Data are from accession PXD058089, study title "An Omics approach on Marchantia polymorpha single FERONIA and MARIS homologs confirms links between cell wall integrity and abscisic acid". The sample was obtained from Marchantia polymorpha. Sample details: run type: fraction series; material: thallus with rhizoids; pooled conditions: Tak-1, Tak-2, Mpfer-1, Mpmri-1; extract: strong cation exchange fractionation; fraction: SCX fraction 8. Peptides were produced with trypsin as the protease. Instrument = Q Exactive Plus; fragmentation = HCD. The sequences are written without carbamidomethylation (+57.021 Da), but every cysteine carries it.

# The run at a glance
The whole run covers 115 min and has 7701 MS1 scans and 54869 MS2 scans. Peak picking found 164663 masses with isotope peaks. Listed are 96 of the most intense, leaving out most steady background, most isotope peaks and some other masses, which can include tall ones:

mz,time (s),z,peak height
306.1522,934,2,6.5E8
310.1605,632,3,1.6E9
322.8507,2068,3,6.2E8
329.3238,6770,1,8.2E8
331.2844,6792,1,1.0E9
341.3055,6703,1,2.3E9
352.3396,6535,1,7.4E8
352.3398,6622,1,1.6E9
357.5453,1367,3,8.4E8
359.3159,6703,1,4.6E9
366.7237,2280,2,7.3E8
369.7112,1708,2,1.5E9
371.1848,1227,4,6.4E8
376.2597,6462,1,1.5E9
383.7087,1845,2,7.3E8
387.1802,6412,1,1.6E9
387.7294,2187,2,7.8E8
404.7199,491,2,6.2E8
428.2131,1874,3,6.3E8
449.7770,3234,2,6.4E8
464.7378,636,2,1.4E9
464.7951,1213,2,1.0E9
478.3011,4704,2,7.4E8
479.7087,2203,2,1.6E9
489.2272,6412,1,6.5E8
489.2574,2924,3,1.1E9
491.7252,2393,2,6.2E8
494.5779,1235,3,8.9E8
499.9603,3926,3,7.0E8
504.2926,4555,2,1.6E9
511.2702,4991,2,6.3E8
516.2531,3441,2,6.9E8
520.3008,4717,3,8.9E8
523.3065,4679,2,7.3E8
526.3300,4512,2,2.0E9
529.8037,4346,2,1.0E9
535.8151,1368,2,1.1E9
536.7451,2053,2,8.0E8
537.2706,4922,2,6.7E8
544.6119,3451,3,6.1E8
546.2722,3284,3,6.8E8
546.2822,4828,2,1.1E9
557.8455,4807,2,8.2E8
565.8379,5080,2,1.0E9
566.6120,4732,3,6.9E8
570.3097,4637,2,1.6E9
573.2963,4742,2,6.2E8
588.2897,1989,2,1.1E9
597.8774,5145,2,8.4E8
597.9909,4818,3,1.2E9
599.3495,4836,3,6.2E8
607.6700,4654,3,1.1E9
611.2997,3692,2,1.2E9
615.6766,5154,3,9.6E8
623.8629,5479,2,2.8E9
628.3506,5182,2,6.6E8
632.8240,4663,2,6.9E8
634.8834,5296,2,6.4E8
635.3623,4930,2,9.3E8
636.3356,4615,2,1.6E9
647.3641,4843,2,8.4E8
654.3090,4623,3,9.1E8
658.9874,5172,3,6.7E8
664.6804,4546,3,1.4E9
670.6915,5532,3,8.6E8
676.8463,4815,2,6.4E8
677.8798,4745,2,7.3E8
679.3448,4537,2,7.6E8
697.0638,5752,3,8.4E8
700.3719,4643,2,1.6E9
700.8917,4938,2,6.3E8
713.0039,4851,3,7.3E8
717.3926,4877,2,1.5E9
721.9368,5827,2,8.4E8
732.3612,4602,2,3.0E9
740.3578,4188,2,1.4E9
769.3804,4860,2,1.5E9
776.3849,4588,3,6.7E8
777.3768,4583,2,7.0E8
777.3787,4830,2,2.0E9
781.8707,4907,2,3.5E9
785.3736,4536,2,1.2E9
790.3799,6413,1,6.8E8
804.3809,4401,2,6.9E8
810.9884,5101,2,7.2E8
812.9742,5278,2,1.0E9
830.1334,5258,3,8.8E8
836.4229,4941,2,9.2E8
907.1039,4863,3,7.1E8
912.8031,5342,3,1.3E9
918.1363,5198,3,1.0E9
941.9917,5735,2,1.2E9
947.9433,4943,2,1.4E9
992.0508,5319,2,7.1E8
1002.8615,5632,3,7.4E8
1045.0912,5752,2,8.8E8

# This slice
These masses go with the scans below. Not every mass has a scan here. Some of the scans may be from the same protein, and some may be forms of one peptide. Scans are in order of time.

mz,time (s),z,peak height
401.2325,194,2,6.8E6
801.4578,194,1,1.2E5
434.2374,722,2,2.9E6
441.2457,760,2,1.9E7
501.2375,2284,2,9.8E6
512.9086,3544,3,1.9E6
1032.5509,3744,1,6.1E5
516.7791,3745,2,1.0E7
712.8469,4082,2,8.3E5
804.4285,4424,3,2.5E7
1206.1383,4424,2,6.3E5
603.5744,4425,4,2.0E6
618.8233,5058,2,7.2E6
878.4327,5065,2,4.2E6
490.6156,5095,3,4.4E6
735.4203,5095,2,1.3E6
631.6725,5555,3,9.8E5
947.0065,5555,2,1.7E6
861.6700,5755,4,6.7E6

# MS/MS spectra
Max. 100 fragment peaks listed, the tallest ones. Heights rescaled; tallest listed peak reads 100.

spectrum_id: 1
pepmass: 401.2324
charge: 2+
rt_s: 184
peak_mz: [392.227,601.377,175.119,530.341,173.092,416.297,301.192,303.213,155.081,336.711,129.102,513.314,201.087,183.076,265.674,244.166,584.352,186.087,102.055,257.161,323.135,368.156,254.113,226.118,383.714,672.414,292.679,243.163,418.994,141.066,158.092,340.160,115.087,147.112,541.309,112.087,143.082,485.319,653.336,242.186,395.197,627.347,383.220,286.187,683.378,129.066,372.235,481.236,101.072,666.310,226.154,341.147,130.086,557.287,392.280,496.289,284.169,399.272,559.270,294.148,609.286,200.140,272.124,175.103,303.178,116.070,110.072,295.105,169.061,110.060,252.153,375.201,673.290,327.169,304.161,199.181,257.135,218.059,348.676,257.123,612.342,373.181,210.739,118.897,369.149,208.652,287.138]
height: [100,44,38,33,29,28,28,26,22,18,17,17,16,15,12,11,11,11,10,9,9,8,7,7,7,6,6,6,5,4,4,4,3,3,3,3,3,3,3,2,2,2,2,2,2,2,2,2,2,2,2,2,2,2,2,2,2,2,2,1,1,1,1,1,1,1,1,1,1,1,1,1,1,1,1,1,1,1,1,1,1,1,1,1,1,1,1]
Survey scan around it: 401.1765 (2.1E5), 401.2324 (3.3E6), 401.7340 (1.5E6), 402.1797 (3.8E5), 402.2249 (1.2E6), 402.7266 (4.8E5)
Annotated peaks:
| m/z | ion |
|---|---|
| 175.12 | y1 +R |
| 303.21 | y2 +K |
| 416.30 | y3 +L |
| 530.34 | y4 +N |
| 265.67 | y4 2+ |
| 601.38 | y5 +A |
| 301.19 | y5 2+ |
| 672.41 | y6 +A |
| 336.71 | y6 2+ |
| 201.09 | b2 +EA |
| 272.12 | b3 +A |
| 627.35 | b6 +NLK |
| 158.09 | y1-NH3 |
| 286.19 | y2-NH3 |
| 399.27 | y3-NH3 |
| 513.31 | y4-NH3 |
| 257.16 | y4-NH3 2+ |
| 584.35 | y5-NH3 |
| 292.68 | y5-NH3 2+ |
| 183.08 | b2-H2O |
| 254.11 | b3-H2O |
| 368.16 | b4-H2O |
| 481.24 | b5-H2O |
| 102.06 | a1 |
| 173.09 | a2 |
| 392.23 | prec-H2O 2+ |
| 115.09 | internal AA-CO |
| 143.08 | internal AA |
| 186.09 | internal AN |
| 242.19 | internal LK |
| 257.12 | internal AAN |
| 112.09 | Imm-R-NH3 |
Top hit: EAANLKR, very strong, 99%
Protein: Small ribosomal subunit protein uS2c (rps2, P06354)

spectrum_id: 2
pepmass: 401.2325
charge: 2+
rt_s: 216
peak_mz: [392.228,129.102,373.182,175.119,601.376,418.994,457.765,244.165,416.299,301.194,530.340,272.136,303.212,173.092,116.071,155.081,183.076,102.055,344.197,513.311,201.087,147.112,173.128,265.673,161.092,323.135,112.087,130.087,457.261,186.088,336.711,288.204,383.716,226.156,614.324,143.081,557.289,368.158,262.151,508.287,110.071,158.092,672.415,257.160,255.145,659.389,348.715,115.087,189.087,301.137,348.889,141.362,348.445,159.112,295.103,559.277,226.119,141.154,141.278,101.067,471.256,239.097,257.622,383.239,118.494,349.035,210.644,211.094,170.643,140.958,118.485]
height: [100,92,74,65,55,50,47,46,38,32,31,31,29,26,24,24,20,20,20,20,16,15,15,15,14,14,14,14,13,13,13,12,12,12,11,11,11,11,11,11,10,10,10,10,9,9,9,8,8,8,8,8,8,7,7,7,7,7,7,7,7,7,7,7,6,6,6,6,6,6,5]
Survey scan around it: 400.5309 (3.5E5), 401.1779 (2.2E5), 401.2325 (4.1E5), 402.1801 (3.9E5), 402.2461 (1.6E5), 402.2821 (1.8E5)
The same precursor as scan 1. The peaks in common include scan 1's y2, y3, y4, y4 2+, y5, y5 2+, y6 and y6 2+.
Annotated peaks:
| m/z | ion |
|---|---|
| 175.12 | y1 +R |
| 303.21 | y2 +K |
| 416.30 | y3 +L |
| 530.34 | y4 +N |
| 265.67 | y4 2+ |
| 601.38 | y5 +A |
| 301.19 | y5 2+ |
| 672.42 | y6 +A |
| 336.71 | y6 2+ |
| 201.09 | b2 +EA |
| 158.09 | y1-NH3 |
| 513.31 | y4-NH3 |
| 257.16 | y4-NH3 2+ |
| 183.08 | b2-H2O |
| 368.16 | b4-H2O |
| 102.06 | a1 |
| 173.09 | a2 |
| 392.23 | prec-H2O 2+ |
| 112.09 | Imm-R-NH3 |
Top hit: EAANLKR, very strong, 98%
Protein: Small ribosomal subunit protein uS2c (rps2, P06354)

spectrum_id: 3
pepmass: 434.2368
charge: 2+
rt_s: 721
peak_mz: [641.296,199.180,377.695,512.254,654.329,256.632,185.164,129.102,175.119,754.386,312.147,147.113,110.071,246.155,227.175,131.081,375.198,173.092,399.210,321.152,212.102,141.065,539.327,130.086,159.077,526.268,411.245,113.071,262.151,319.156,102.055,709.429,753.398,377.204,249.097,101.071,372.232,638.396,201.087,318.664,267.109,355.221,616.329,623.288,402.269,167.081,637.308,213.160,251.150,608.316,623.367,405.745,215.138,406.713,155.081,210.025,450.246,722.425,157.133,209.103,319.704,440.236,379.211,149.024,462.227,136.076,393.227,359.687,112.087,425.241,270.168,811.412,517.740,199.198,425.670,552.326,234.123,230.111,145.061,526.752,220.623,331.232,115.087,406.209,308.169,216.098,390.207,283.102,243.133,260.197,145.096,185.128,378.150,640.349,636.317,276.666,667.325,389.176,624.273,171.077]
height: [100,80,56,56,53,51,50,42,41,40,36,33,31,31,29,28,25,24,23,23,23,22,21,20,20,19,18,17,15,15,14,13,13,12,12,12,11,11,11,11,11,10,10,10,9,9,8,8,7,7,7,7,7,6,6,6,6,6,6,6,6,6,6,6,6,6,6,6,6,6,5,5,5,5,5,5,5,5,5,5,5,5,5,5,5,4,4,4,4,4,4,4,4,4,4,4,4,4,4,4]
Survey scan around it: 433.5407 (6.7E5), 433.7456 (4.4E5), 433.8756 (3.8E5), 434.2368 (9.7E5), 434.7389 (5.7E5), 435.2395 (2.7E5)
Annotated peaks:
| m/z | ion |
|---|---|
| 175.12 | y1 +R |
| 246.16 | y2 +A |
| 375.20 | y3 +E |
| 512.25 | y4 +H |
| 256.63 | y4 2+ |
| 641.30 | y5 +E |
| 321.15 | y5 2+ |
| 754.39 | y6 +L |
| 377.70 | y6 2+ |
| 227.18 | b2 +LL |
| 623.29 | y5-H2O |
| 624.27 | y5-NH3 |
| 312.15 | y5-H2O 2+ |
| 199.18 | a2 |
| 173.09 | internal EA-CO |
| 201.09 | internal EA |
| 215.14 | internal LE-CO |
| 243.13 | internal LE |
| 249.10 | internal EH-H2O |
| 267.11 | internal EH |
| 102.06 | Imm-E |
| 110.07 | Imm-H |
| 112.09 | Imm-R-NH3 |
Top hit: LLEHEAR, strong, 95%
Protein: non-specific serine/threonine protein kinase (AXG93_4751s1340, A0A176VF60)

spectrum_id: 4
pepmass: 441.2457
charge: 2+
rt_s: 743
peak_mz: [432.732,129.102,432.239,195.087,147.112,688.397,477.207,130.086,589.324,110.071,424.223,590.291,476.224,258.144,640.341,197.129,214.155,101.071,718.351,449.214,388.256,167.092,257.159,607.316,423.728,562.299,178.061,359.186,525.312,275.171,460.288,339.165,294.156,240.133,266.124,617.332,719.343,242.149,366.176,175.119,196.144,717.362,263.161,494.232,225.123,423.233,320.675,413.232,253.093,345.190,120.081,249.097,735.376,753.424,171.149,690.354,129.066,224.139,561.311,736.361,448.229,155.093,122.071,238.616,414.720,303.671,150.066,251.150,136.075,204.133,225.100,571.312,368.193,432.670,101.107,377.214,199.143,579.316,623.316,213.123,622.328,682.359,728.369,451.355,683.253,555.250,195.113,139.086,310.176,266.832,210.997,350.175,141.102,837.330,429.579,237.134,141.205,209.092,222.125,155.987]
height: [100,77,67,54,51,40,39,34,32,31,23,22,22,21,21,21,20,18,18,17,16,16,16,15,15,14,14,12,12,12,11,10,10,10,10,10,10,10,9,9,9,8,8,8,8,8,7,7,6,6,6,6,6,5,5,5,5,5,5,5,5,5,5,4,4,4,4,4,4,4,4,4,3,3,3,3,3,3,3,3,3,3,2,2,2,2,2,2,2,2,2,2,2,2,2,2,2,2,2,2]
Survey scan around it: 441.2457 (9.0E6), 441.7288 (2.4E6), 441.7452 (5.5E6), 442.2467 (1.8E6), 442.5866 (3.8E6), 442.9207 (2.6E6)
Annotated peaks:
| m/z | ion |
|---|---|
| 147.11 | y1 +K |
| 275.17 | y2 +Q |
| 388.26 | y3 +L |
| 525.31 | y4 +H |
| 263.16 | y4 2+ |
| 640.34 | y5 +D |
| 320.68 | y5 2+ |
| 753.42 | y6 +L |
| 377.21 | y6 2+ |
| 242.15 | b2 +QL |
| 494.23 | b4 +DH |
| 607.32 | b5 +L |
| 735.38 | b6 +Q |
| 368.19 | b6 2+ |
| 129.10 | y1-H2O |
| 130.09 | y1-NH3 |
| 257.16 | y2-H2O |
| 258.14 | y2-NH3 |
| 622.33 | y5-H2O |
| 623.32 | y5-NH3 |
| 224.14 | b2-H2O |
| 225.12 | b2-NH3 |
| 339.17 | b3-H2O |
| 476.22 | b4-H2O |
| 477.21 | b4-NH3 |
| 238.62 | b4-H2O 2+ |
| 590.29 | b5-NH3 |
| 717.36 | b6-H2O |
| 718.35 | b6-NH3 |
| 359.19 | b6-H2O 2+ |
| 101.07 | a1 |
| 214.16 | a2 |
| 432.24 | prec-H2O 2+ |
| 432.73 | prec-NH3 2+ |
| 225.10 | internal DH-CO |
| 251.15 | internal HL |
| 253.09 | internal DH |
| 366.18 | internal LDH |
| 101.11 | Imm-K |
| 110.07 | Imm-H |
Top hit: QLDHLQK, very strong, 99%
Protein: Small ribosomal subunit protein uS2c (rps2, P06354)

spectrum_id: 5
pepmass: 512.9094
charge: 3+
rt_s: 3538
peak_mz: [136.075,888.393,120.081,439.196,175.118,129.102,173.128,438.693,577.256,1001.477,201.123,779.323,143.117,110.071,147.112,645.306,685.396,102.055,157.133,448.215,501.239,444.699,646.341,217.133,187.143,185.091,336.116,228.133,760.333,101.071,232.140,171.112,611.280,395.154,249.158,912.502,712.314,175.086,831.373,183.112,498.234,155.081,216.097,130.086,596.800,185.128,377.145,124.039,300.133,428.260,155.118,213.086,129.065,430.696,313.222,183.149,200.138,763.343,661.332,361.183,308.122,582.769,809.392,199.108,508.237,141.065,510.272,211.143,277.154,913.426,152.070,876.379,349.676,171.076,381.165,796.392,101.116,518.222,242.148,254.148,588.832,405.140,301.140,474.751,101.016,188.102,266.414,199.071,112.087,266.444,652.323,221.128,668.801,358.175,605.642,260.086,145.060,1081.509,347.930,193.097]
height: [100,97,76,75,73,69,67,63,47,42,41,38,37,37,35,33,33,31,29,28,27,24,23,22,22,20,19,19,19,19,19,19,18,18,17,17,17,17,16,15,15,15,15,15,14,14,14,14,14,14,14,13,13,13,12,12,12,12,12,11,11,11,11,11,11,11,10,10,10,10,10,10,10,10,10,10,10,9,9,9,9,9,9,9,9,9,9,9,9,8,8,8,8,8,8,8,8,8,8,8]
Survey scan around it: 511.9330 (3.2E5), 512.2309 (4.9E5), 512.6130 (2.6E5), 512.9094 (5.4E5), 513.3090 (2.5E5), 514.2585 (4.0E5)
Annotated peaks:
| m/z | ion |
|---|---|
| 175.12 | y1 +R |
| 232.14 | y2 +G |
| 361.18 | y3 +E |
| 498.23 | y4 +H |
| 645.31 | y5 +F |
| 760.33 | y6 +D |
| 831.37 | y7 +A |
| 888.39 | y8 +G |
| 444.70 | y8 2+ |
| 1001.48 | y9 +L |
| 501.24 | y9 2+ |
| 582.77 | y10 2+ +Y |
| 611.28 | y11 2+ +G |
| 668.80 | y12 2+ +N(+0.98) |
| 712.31 | y13 2+ +S |
| 201.12 | b2 +IS |
| 183.11 | b2-H2O |
| 518.22 | b5-H2O |
| 173.13 | a2 |
| 242.15 | internal LGA |
| 260.09 | internal SN(+0.98)G |
| 336.12 | internal N(+0.98)GY |
| 102.06 | Imm-E |
| 110.07 | Imm-H |
| 112.09 | Imm-R-NH3 |
| 120.08 | Imm-F |
| 136.08 | Imm-Y |
Top hit: ISN(+0.98)GYLGADFHEGR, strong, 90%
Protein: non-specific serine/threonine protein kinase (AXG93_4751s1340, A0A176VF60)

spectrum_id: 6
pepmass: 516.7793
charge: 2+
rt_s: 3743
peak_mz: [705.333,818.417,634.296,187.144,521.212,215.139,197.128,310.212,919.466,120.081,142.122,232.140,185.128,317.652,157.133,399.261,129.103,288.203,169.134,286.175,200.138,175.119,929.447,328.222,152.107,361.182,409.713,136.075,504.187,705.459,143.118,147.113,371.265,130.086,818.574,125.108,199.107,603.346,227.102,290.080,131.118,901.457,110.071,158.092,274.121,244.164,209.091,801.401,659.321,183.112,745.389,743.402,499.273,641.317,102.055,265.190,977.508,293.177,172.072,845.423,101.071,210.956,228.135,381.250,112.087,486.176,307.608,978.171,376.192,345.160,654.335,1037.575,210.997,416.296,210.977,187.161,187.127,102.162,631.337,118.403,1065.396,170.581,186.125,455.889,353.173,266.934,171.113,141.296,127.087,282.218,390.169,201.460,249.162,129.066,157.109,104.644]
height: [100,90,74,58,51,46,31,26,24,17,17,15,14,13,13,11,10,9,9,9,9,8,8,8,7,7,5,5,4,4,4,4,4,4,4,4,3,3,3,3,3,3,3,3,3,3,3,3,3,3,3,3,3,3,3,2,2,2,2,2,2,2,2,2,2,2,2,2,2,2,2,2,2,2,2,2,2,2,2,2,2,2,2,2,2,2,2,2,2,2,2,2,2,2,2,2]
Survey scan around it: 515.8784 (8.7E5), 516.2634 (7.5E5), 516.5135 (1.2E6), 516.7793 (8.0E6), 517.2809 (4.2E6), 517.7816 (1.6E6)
Annotated peaks:
| m/z | ion |
|---|---|
| 175.12 | y1 +R |
| 232.14 | y2 +G |
| 361.18 | y3 +E |
| 521.21 | y4 +C |
| 634.30 | y5 +I |
| 317.65 | y5 2+ |
| 705.33 | y6 +A |
| 353.17 | y6 2+ |
| 818.42 | y7 +L |
| 409.71 | y7 2+ |
| 919.47 | y8 +T |
| 215.14 | b2 +LT |
| 328.22 | b3 +L |
| 399.26 | b4 +A |
| 157.11 | y1-H2O |
| 158.09 | y1-NH3 |
| 504.19 | y4-NH3 |
| 901.46 | y8-H2O |
| 197.13 | b2-H2O |
| 310.21 | b3-H2O |
| 381.25 | b4-H2O |
| 187.14 | a2 |
| 371.27 | a4 |
| 157.13 | internal LA-CO |
| 185.13 | internal LA |
| 274.12 | internal IC |
| 286.18 | internal TLA |
| 290.08 | internal CE |
| 345.16 | internal AIC |
| 102.06 | Imm-E |
| 112.09 | Imm-R-NH3 |
Top hit: LTLAICEGR, very strong, 99%
Protein: Small ribosomal subunit protein uS2c (rps2, P06354)

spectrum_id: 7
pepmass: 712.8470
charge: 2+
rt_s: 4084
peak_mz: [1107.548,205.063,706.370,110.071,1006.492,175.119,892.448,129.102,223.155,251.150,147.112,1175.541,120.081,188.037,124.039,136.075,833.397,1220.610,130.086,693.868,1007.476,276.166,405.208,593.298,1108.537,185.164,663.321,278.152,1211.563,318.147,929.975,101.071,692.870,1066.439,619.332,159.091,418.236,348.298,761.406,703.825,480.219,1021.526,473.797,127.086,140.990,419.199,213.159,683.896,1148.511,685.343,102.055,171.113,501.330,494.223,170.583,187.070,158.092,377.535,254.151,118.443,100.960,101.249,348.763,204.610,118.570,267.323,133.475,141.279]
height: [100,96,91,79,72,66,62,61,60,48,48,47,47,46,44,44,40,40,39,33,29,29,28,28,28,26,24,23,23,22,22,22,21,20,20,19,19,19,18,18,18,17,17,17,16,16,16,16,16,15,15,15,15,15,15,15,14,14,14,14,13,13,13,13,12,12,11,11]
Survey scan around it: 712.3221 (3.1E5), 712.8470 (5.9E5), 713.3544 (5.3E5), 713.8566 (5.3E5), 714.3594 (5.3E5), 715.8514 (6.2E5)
Annotated peaks:
| m/z | ion |
|---|---|
| 175.12 | y1 +R |
| 276.17 | y2 +T |
| 405.21 | y3 +E |
| 706.37 | y6 +STI |
| 892.45 | y7 +W |
| 1006.49 | y8 +N |
| 1107.55 | y9 +T |
| 205.06 | b2 +GM(+15.99) |
| 318.15 | b3 +L |
| 419.20 | b4 +T |
| 158.09 | y1-NH3 |
| 254.15 | b3-CH4SO |
| 102.06 | Imm-E |
| 159.09 | Imm-W |
Top hit: GM(+15.99)LTNWSTIETR, very strong, 99%
Protein: Small ribosomal subunit protein uS2c (rps2, P06354)

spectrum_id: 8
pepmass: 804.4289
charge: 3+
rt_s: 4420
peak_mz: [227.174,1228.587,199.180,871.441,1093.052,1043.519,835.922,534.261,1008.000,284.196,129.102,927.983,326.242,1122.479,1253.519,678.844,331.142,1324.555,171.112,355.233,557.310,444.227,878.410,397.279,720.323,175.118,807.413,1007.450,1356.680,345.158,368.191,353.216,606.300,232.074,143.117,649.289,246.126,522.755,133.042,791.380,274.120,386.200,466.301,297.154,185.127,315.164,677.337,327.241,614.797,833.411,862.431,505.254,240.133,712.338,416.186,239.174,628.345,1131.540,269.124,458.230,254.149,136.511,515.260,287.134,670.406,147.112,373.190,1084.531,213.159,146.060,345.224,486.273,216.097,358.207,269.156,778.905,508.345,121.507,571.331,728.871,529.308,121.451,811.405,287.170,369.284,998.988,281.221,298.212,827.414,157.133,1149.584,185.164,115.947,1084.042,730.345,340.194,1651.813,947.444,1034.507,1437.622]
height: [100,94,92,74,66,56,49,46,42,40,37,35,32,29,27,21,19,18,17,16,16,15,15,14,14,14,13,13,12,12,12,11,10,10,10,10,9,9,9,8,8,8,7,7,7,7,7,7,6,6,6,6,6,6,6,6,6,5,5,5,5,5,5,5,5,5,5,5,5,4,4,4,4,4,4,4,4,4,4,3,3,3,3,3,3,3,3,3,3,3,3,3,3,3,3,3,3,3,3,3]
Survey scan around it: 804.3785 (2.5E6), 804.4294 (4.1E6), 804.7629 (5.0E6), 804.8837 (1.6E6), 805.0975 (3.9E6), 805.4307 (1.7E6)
Annotated peaks:
| m/z | ion |
|---|---|
| 175.12 | y1 +R |
| 534.26 | y5 |
| 649.29 | y6 +D |
| 720.32 | y7 +A |
| 833.41 | y8 +L |
| 947.44 | y9 +N |
| 522.76 | y10 2+ +P |
| 1131.54 | y11 +S |
| 1228.59 | y12 +P |
| 614.80 | y12 2+ |
| 1356.68 | y13 +K |
| 678.84 | y13 2+ |
| 778.91 | y15 2+ +TV |
| 807.41 | y16 2+ +G |
| 835.92 | y17 2+ +G |
| 871.44 | y18 2+ +A |
| 927.98 | y19 2+ +I |
| 1008.00 | y20 2+ +C |
| 1043.52 | y21 2+ +A |
| 1093.05 | y22 2+ +V |
| 1149.58 | y23 2+ +I |
| 227.17 | b2 +II |
| 326.24 | b3 +V |
| 397.28 | b4 +A |
| 557.31 | b5 +C |
| 827.41 | y17-NH3 2+ |
| 862.43 | y18-H2O 2+ |
| 998.99 | y20-H2O 2+ |
| 1034.51 | y21-H2O 2+ |
| 1084.04 | y22-H2O 2+ |
| 1084.53 | y22-NH3 2+ |
| 199.18 | a2 |
| 369.28 | a4 |
| 157.13 | internal IA-CO |
| 185.13 | internal IA |
| 185.16 | internal IV-CO |
| 213.16 | internal IV |
| 216.10 | internal SQ |
| 232.07 | internal AC |
| 246.13 | internal CI-CO |
| 274.12 | internal CI |
| 287.13 | internal AGGT |
| 315.16 | internal GGTV |
| 331.14 | internal VAC |
| 345.16 | internal ACI |
| 444.23 | internal IVAC |
| 133.04 | Imm-C(cam) |
Top hit: IIVACIAGGTVKPSPNLADGSQSR, very strong, 99%
Protein: Rhodanese domain-containing protein (AXG93_2817s1230, A0A176W2N4)
Likely interfering peptide: GILAMDESNATCGLR (2+), giving b2 171.11, b3 284.20, y3 345.22, b4 355.23, b5 486.27, y4 505.25, y5 606.30, y6 677.34, b7 730.35, y7 791.38, y8 878.41, y9 1007.45, y10 1122.48, y11 1253.52, y12 1324.56

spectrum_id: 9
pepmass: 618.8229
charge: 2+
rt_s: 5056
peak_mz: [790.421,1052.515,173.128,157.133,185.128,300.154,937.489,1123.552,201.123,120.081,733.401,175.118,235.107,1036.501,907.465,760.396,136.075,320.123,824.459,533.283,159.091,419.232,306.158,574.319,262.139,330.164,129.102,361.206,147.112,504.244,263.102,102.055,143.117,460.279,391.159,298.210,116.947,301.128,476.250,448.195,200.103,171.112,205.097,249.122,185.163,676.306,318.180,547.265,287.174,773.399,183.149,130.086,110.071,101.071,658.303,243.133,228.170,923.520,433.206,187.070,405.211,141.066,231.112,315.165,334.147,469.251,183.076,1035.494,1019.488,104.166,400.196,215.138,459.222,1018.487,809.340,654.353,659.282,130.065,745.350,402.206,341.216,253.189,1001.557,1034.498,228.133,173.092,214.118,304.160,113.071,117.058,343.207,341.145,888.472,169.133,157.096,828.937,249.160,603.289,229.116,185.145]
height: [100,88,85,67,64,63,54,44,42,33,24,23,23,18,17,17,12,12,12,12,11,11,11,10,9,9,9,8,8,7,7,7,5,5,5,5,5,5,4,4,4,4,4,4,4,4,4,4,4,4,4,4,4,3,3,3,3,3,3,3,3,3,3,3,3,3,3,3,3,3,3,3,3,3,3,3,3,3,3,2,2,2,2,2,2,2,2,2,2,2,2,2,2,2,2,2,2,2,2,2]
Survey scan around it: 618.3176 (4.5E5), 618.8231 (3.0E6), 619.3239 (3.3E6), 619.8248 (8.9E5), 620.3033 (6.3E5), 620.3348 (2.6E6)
Annotated peaks:
| m/z | ion |
|---|---|
| 175.12 | y1 +R |
| 306.16 | y2 +M |
| 533.28 | y4 +NI |
| 733.40 | y6 +LS |
| 790.42 | y7 +G |
| 937.49 | y8 +F |
| 469.25 | y8 2+ |
| 1052.52 | y9 +D |
| 1123.55 | y10 +A |
| 185.13 | b2 +IA |
| 300.15 | b3 +D |
| 504.24 | b5 +FG |
| 603.29 | y5-NH3 |
| 773.40 | y7-NH3 |
| 1034.50 | y9-H2O |
| 1035.49 | y9-NH3 |
| 157.13 | a2 |
| 476.25 | a5 |
| 143.12 | internal GL-CO |
| 171.11 | internal GL |
| 173.13 | internal LS-CO |
| 187.07 | internal AD |
| 201.12 | internal LS |
| 205.10 | internal FG |
| 228.13 | internal NI |
| 235.11 | internal DF-CO |
| 263.10 | internal DF |
| 315.17 | internal LSN |
| 318.18 | internal FGL |
| 320.12 | internal DFG |
| 391.16 | internal ADFG |
| 405.21 | internal FGLS |
| 433.21 | internal DFGL |
| 120.08 | Imm-F |
Top hit: IADFGLSNIMR, very strong, 99%
Protein: non-specific serine/threonine protein kinase (AXG93_4751s1340, A0A176VF60)

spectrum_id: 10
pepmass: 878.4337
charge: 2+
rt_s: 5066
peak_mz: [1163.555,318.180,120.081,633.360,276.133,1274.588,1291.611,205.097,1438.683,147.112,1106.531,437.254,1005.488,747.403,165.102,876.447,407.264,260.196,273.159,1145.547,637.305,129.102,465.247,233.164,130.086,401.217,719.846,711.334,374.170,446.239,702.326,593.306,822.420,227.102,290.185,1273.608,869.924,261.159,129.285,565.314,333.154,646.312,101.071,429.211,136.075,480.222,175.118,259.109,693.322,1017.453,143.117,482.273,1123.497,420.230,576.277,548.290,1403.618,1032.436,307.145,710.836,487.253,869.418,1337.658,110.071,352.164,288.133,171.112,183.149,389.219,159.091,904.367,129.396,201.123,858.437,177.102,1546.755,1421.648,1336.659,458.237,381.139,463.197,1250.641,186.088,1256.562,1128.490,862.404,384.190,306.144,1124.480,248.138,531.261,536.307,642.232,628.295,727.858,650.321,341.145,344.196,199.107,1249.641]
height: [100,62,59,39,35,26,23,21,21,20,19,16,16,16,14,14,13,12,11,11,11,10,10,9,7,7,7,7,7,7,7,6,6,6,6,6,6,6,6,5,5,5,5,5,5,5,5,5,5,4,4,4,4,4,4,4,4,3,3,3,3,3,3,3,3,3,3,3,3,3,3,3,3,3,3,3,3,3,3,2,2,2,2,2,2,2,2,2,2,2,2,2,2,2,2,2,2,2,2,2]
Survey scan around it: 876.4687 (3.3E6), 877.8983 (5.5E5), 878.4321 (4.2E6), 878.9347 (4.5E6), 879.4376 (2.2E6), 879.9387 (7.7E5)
Annotated peaks:
| m/z | ion |
|---|---|
| 147.11 | y1 +K |
| 260.20 | y2 +I |
| 407.26 | y3 +F |
| 536.31 | y4 +E |
| 633.36 | y5 +P |
| 747.40 | y6 +N |
| 876.45 | y7 +E |
| 1005.49 | y8 +E |
| 1106.53 | y9 +T |
| 1163.56 | y10 +G |
| 1291.61 | y11 +Q |
| 646.31 | y11 2+ |
| 1438.68 | y12 +F |
| 719.85 | y12 2+ |
| 205.10 | b2 +FG |
| 318.18 | b3 +I |
| 465.25 | b4 +F |
| 593.31 | b5 +Q |
| 650.32 | b6 +G |
| 1123.50 | b10 |
| 129.10 | y1-H2O |
| 130.09 | y1-NH3 |
| 858.44 | y7-H2O |
| 1145.55 | y10-H2O |
| 1273.61 | y11-H2O |
| 1274.59 | y11-NH3 |
| 637.31 | y11-H2O 2+ |
| 1421.65 | y12-NH3 |
| 710.84 | y12-H2O 2+ |
| 711.33 | y12-NH3 2+ |
| 576.28 | b5-NH3 |
| 862.40 | b8-H2O |
| 177.10 | a2 |
| 290.19 | a3 |
| 437.25 | a4 |
| 565.31 | a5 |
| 869.42 | prec-H2O 2+ |
| 869.92 | prec-NH3 2+ |
| 143.12 | internal GI-CO |
| 171.11 | internal GI |
| 186.09 | internal QG |
| 199.11 | internal PE-CO |
| 227.10 | internal PE |
| 233.16 | internal IF-CO |
| 248.14 | internal FQ-CO |
| 261.16 | internal IF |
| 276.13 | internal FQ |
| 333.15 | internal FQG |
| 341.15 | internal ENP |
| 374.17 | internal PEF |
| 389.22 | internal IFQ |
| 446.24 | internal GIFQ |
| 487.25 | internal PEFI |
| 101.07 | Imm-Q |
| 120.08 | Imm-F |
Top hit: FGIFQGTEENPEFIK, very strong, 99%
Protein: Rhodanese domain-containing protein (AXG93_2817s1230, A0A176W2N4)

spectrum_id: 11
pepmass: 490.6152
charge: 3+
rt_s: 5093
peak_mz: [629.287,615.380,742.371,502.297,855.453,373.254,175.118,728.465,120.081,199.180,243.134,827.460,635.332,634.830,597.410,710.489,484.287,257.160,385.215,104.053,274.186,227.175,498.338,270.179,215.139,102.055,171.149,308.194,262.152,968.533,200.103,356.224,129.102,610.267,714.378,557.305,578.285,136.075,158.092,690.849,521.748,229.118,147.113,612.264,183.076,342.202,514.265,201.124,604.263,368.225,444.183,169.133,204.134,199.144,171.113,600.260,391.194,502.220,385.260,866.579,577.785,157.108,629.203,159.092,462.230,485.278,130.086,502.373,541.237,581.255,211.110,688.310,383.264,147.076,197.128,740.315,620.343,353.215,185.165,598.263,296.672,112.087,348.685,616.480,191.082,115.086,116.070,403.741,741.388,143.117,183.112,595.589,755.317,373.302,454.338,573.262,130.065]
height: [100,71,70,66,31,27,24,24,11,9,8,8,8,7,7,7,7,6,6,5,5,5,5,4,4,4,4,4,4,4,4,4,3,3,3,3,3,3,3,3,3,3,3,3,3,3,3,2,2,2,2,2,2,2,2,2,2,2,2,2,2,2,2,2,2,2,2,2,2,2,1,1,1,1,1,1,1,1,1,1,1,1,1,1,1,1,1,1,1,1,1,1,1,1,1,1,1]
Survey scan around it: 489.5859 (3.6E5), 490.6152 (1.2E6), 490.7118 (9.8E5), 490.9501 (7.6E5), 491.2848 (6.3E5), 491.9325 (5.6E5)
Annotated peaks:
| m/z | ion |
|---|---|
| 175.12 | y1 +R |
| 274.19 | y2 +V |
| 373.25 | y3 +V |
| 502.30 | y4 +E |
| 615.38 | y5 +L |
| 308.19 | y5 2+ |
| 728.47 | y6 +L |
| 385.22 | b3 +RID |
| 514.27 | b4 +E |
| 629.29 | b5 +D |
| 742.37 | b6 +I |
| 855.45 | b7 +L |
| 968.53 | b8 +L |
| 157.11 | y1-H2O |
| 158.09 | y1-NH3 |
| 257.16 | y2-NH3 |
| 356.22 | y3-NH3 |
| 484.29 | y4-H2O |
| 612.26 | b5-NH3 |
| 714.38 | a6 |
| 827.46 | a7 |
| 171.15 | internal VV-CO |
| 199.14 | internal VV |
| 199.18 | internal IL-CO |
| 201.12 | internal ID-CO |
| 215.14 | internal LE-CO |
| 227.18 | internal IL |
| 229.12 | internal ID |
| 243.13 | internal LE |
| 342.20 | internal DIL |
| 102.06 | Imm-E |
| 112.09 | Imm-R-NH3 |
Top hit: RIDEDILLEVVR, very strong, 99%
Protein: non-specific serine/threonine protein kinase (AXG93_4751s1340, A0A176VF60)

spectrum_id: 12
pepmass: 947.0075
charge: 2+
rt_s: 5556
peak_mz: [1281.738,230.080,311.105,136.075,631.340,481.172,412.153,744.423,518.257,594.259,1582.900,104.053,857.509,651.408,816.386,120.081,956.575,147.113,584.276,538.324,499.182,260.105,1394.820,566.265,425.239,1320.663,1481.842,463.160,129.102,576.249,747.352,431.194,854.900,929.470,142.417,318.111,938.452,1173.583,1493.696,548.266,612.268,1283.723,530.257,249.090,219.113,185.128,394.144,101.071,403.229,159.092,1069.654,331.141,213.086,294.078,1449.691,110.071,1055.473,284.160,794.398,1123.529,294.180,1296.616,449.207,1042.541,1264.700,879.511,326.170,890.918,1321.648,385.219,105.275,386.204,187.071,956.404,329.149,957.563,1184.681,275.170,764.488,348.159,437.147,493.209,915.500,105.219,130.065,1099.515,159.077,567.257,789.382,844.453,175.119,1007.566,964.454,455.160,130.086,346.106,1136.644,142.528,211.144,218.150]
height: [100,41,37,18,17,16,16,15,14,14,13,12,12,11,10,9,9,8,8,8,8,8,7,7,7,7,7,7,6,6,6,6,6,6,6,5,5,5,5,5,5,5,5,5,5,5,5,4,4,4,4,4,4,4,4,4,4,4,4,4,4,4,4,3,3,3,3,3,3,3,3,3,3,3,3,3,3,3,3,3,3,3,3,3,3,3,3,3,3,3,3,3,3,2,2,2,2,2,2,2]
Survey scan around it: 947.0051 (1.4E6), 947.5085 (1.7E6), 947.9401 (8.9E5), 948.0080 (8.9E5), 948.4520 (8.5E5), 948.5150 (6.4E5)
Annotated peaks:
| m/z | ion |
|---|---|
| 147.11 | y1 +K |
| 275.17 | y2 +Q |
| 403.23 | y3 +Q |
| 518.26 | y4 +D |
| 631.34 | y5 +I |
| 744.42 | y6 +I |
| 857.51 | y7 +I |
| 956.58 | y8 +V |
| 1069.65 | y9 +I |
| 1184.68 | y10 +D |
| 1281.74 | y11 +P |
| 1394.82 | y12 +L |
| 1481.84 | y13 +S |
| 1582.90 | y14 +T |
| 311.11 | b2 +YM(+15.99) |
| 412.15 | b3 +T |
| 499.18 | b4 +S |
| 612.27 | b5 +L |
| 129.10 | y1-H2O |
| 130.09 | y1-NH3 |
| 385.22 | y3-H2O |
| 386.20 | y3-NH3 |
| 1264.70 | y11-NH3 |
| 394.14 | b3-H2O |
| 481.17 | b4-H2O |
| 548.27 | b5-CH4SO |
| 594.26 | b5-H2O |
| 584.28 | a5 |
| 211.14 | internal LP |
| 213.09 | internal PD |
| 249.09 | internal M(+15.99)T |
| 326.17 | internal LPD |
| 425.24 | internal PDIV |
| 449.21 | internal M(+15.99)TSL |
| 538.32 | internal PDIVI |
| 651.41 | internal PDIVII |
| 101.07 | Imm-Q |
| 104.05 | Imm-M |
| 136.08 | Imm-Y |
Top hit: YM(+15.99)TSLPDIVIIIDQQK, very strong, 99%
Protein: Small ribosomal subunit protein uS2c (rps2, P06354)

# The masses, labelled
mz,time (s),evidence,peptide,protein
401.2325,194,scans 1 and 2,EAANLKR,rps2
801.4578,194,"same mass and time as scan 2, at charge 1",EAANLKR,rps2
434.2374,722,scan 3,LLEHEAR,non-specific serine/threonine protein kinase (A0A176VF60)
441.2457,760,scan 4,QLDHLQK,rps2
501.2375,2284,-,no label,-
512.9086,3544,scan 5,ISN(+0.98)GYLGADFHEGR,non-specific serine/threonine protein kinase (A0A176VF60)
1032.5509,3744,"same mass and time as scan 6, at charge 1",LTLAICEGR,rps2
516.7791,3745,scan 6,LTLAICEGR,rps2
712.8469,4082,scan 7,GM(+15.99)LTNWSTIETR,rps2
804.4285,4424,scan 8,IIVACIAGGTVKPSPNLADGSQSR,Rhodanese domain-containing protein (A0A176W2N4)
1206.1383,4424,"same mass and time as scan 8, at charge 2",IIVACIAGGTVKPSPNLADGSQSR,Rhodanese domain-containing protein (A0A176W2N4)
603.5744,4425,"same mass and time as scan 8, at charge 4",IIVACIAGGTVKPSPNLADGSQSR,Rhodanese domain-containing protein (A0A176W2N4)
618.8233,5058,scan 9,IADFGLSNIMR,non-specific serine/threonine protein kinase (A0A176VF60)
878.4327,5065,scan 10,FGIFQGTEENPEFIK,Rhodanese domain-containing protein (A0A176W2N4)
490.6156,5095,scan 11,RIDEDILLEVVR,non-specific serine/threonine protein kinase (A0A176VF60)
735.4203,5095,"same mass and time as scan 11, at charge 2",RIDEDILLEVVR,non-specific serine/threonine protein kinase (A0A176VF60)
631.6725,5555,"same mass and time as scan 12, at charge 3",YM(+15.99)TSLPDIVIIIDQQK,rps2
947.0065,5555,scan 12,YM(+15.99)TSLPDIVIIIDQQK,rps2
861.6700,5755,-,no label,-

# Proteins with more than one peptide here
- Scans 1, 2, 4, 6, 7 and 12: 5 peptides of Small ribosomal subunit protein uS2c (rps2, P06354). These scans cover residues 103-114, 137-150, 157-172 and 221-229 of its 235 residues.
- Scans 3, 5, 9 and 11: 4 peptides of non-specific serine/threonine protein kinase (AXG93_4751s1340, A0A176VF60). These scans cover residues 120-126, 164-174, 298-309 and 343-356 of its 554 residues.
- Scans 8 and 10: 2 peptides of Rhodanese domain-containing protein (AXG93_2817s1230, A0A176W2N4). These scans cover residues 160-174 and 186-209 of its 248 residues.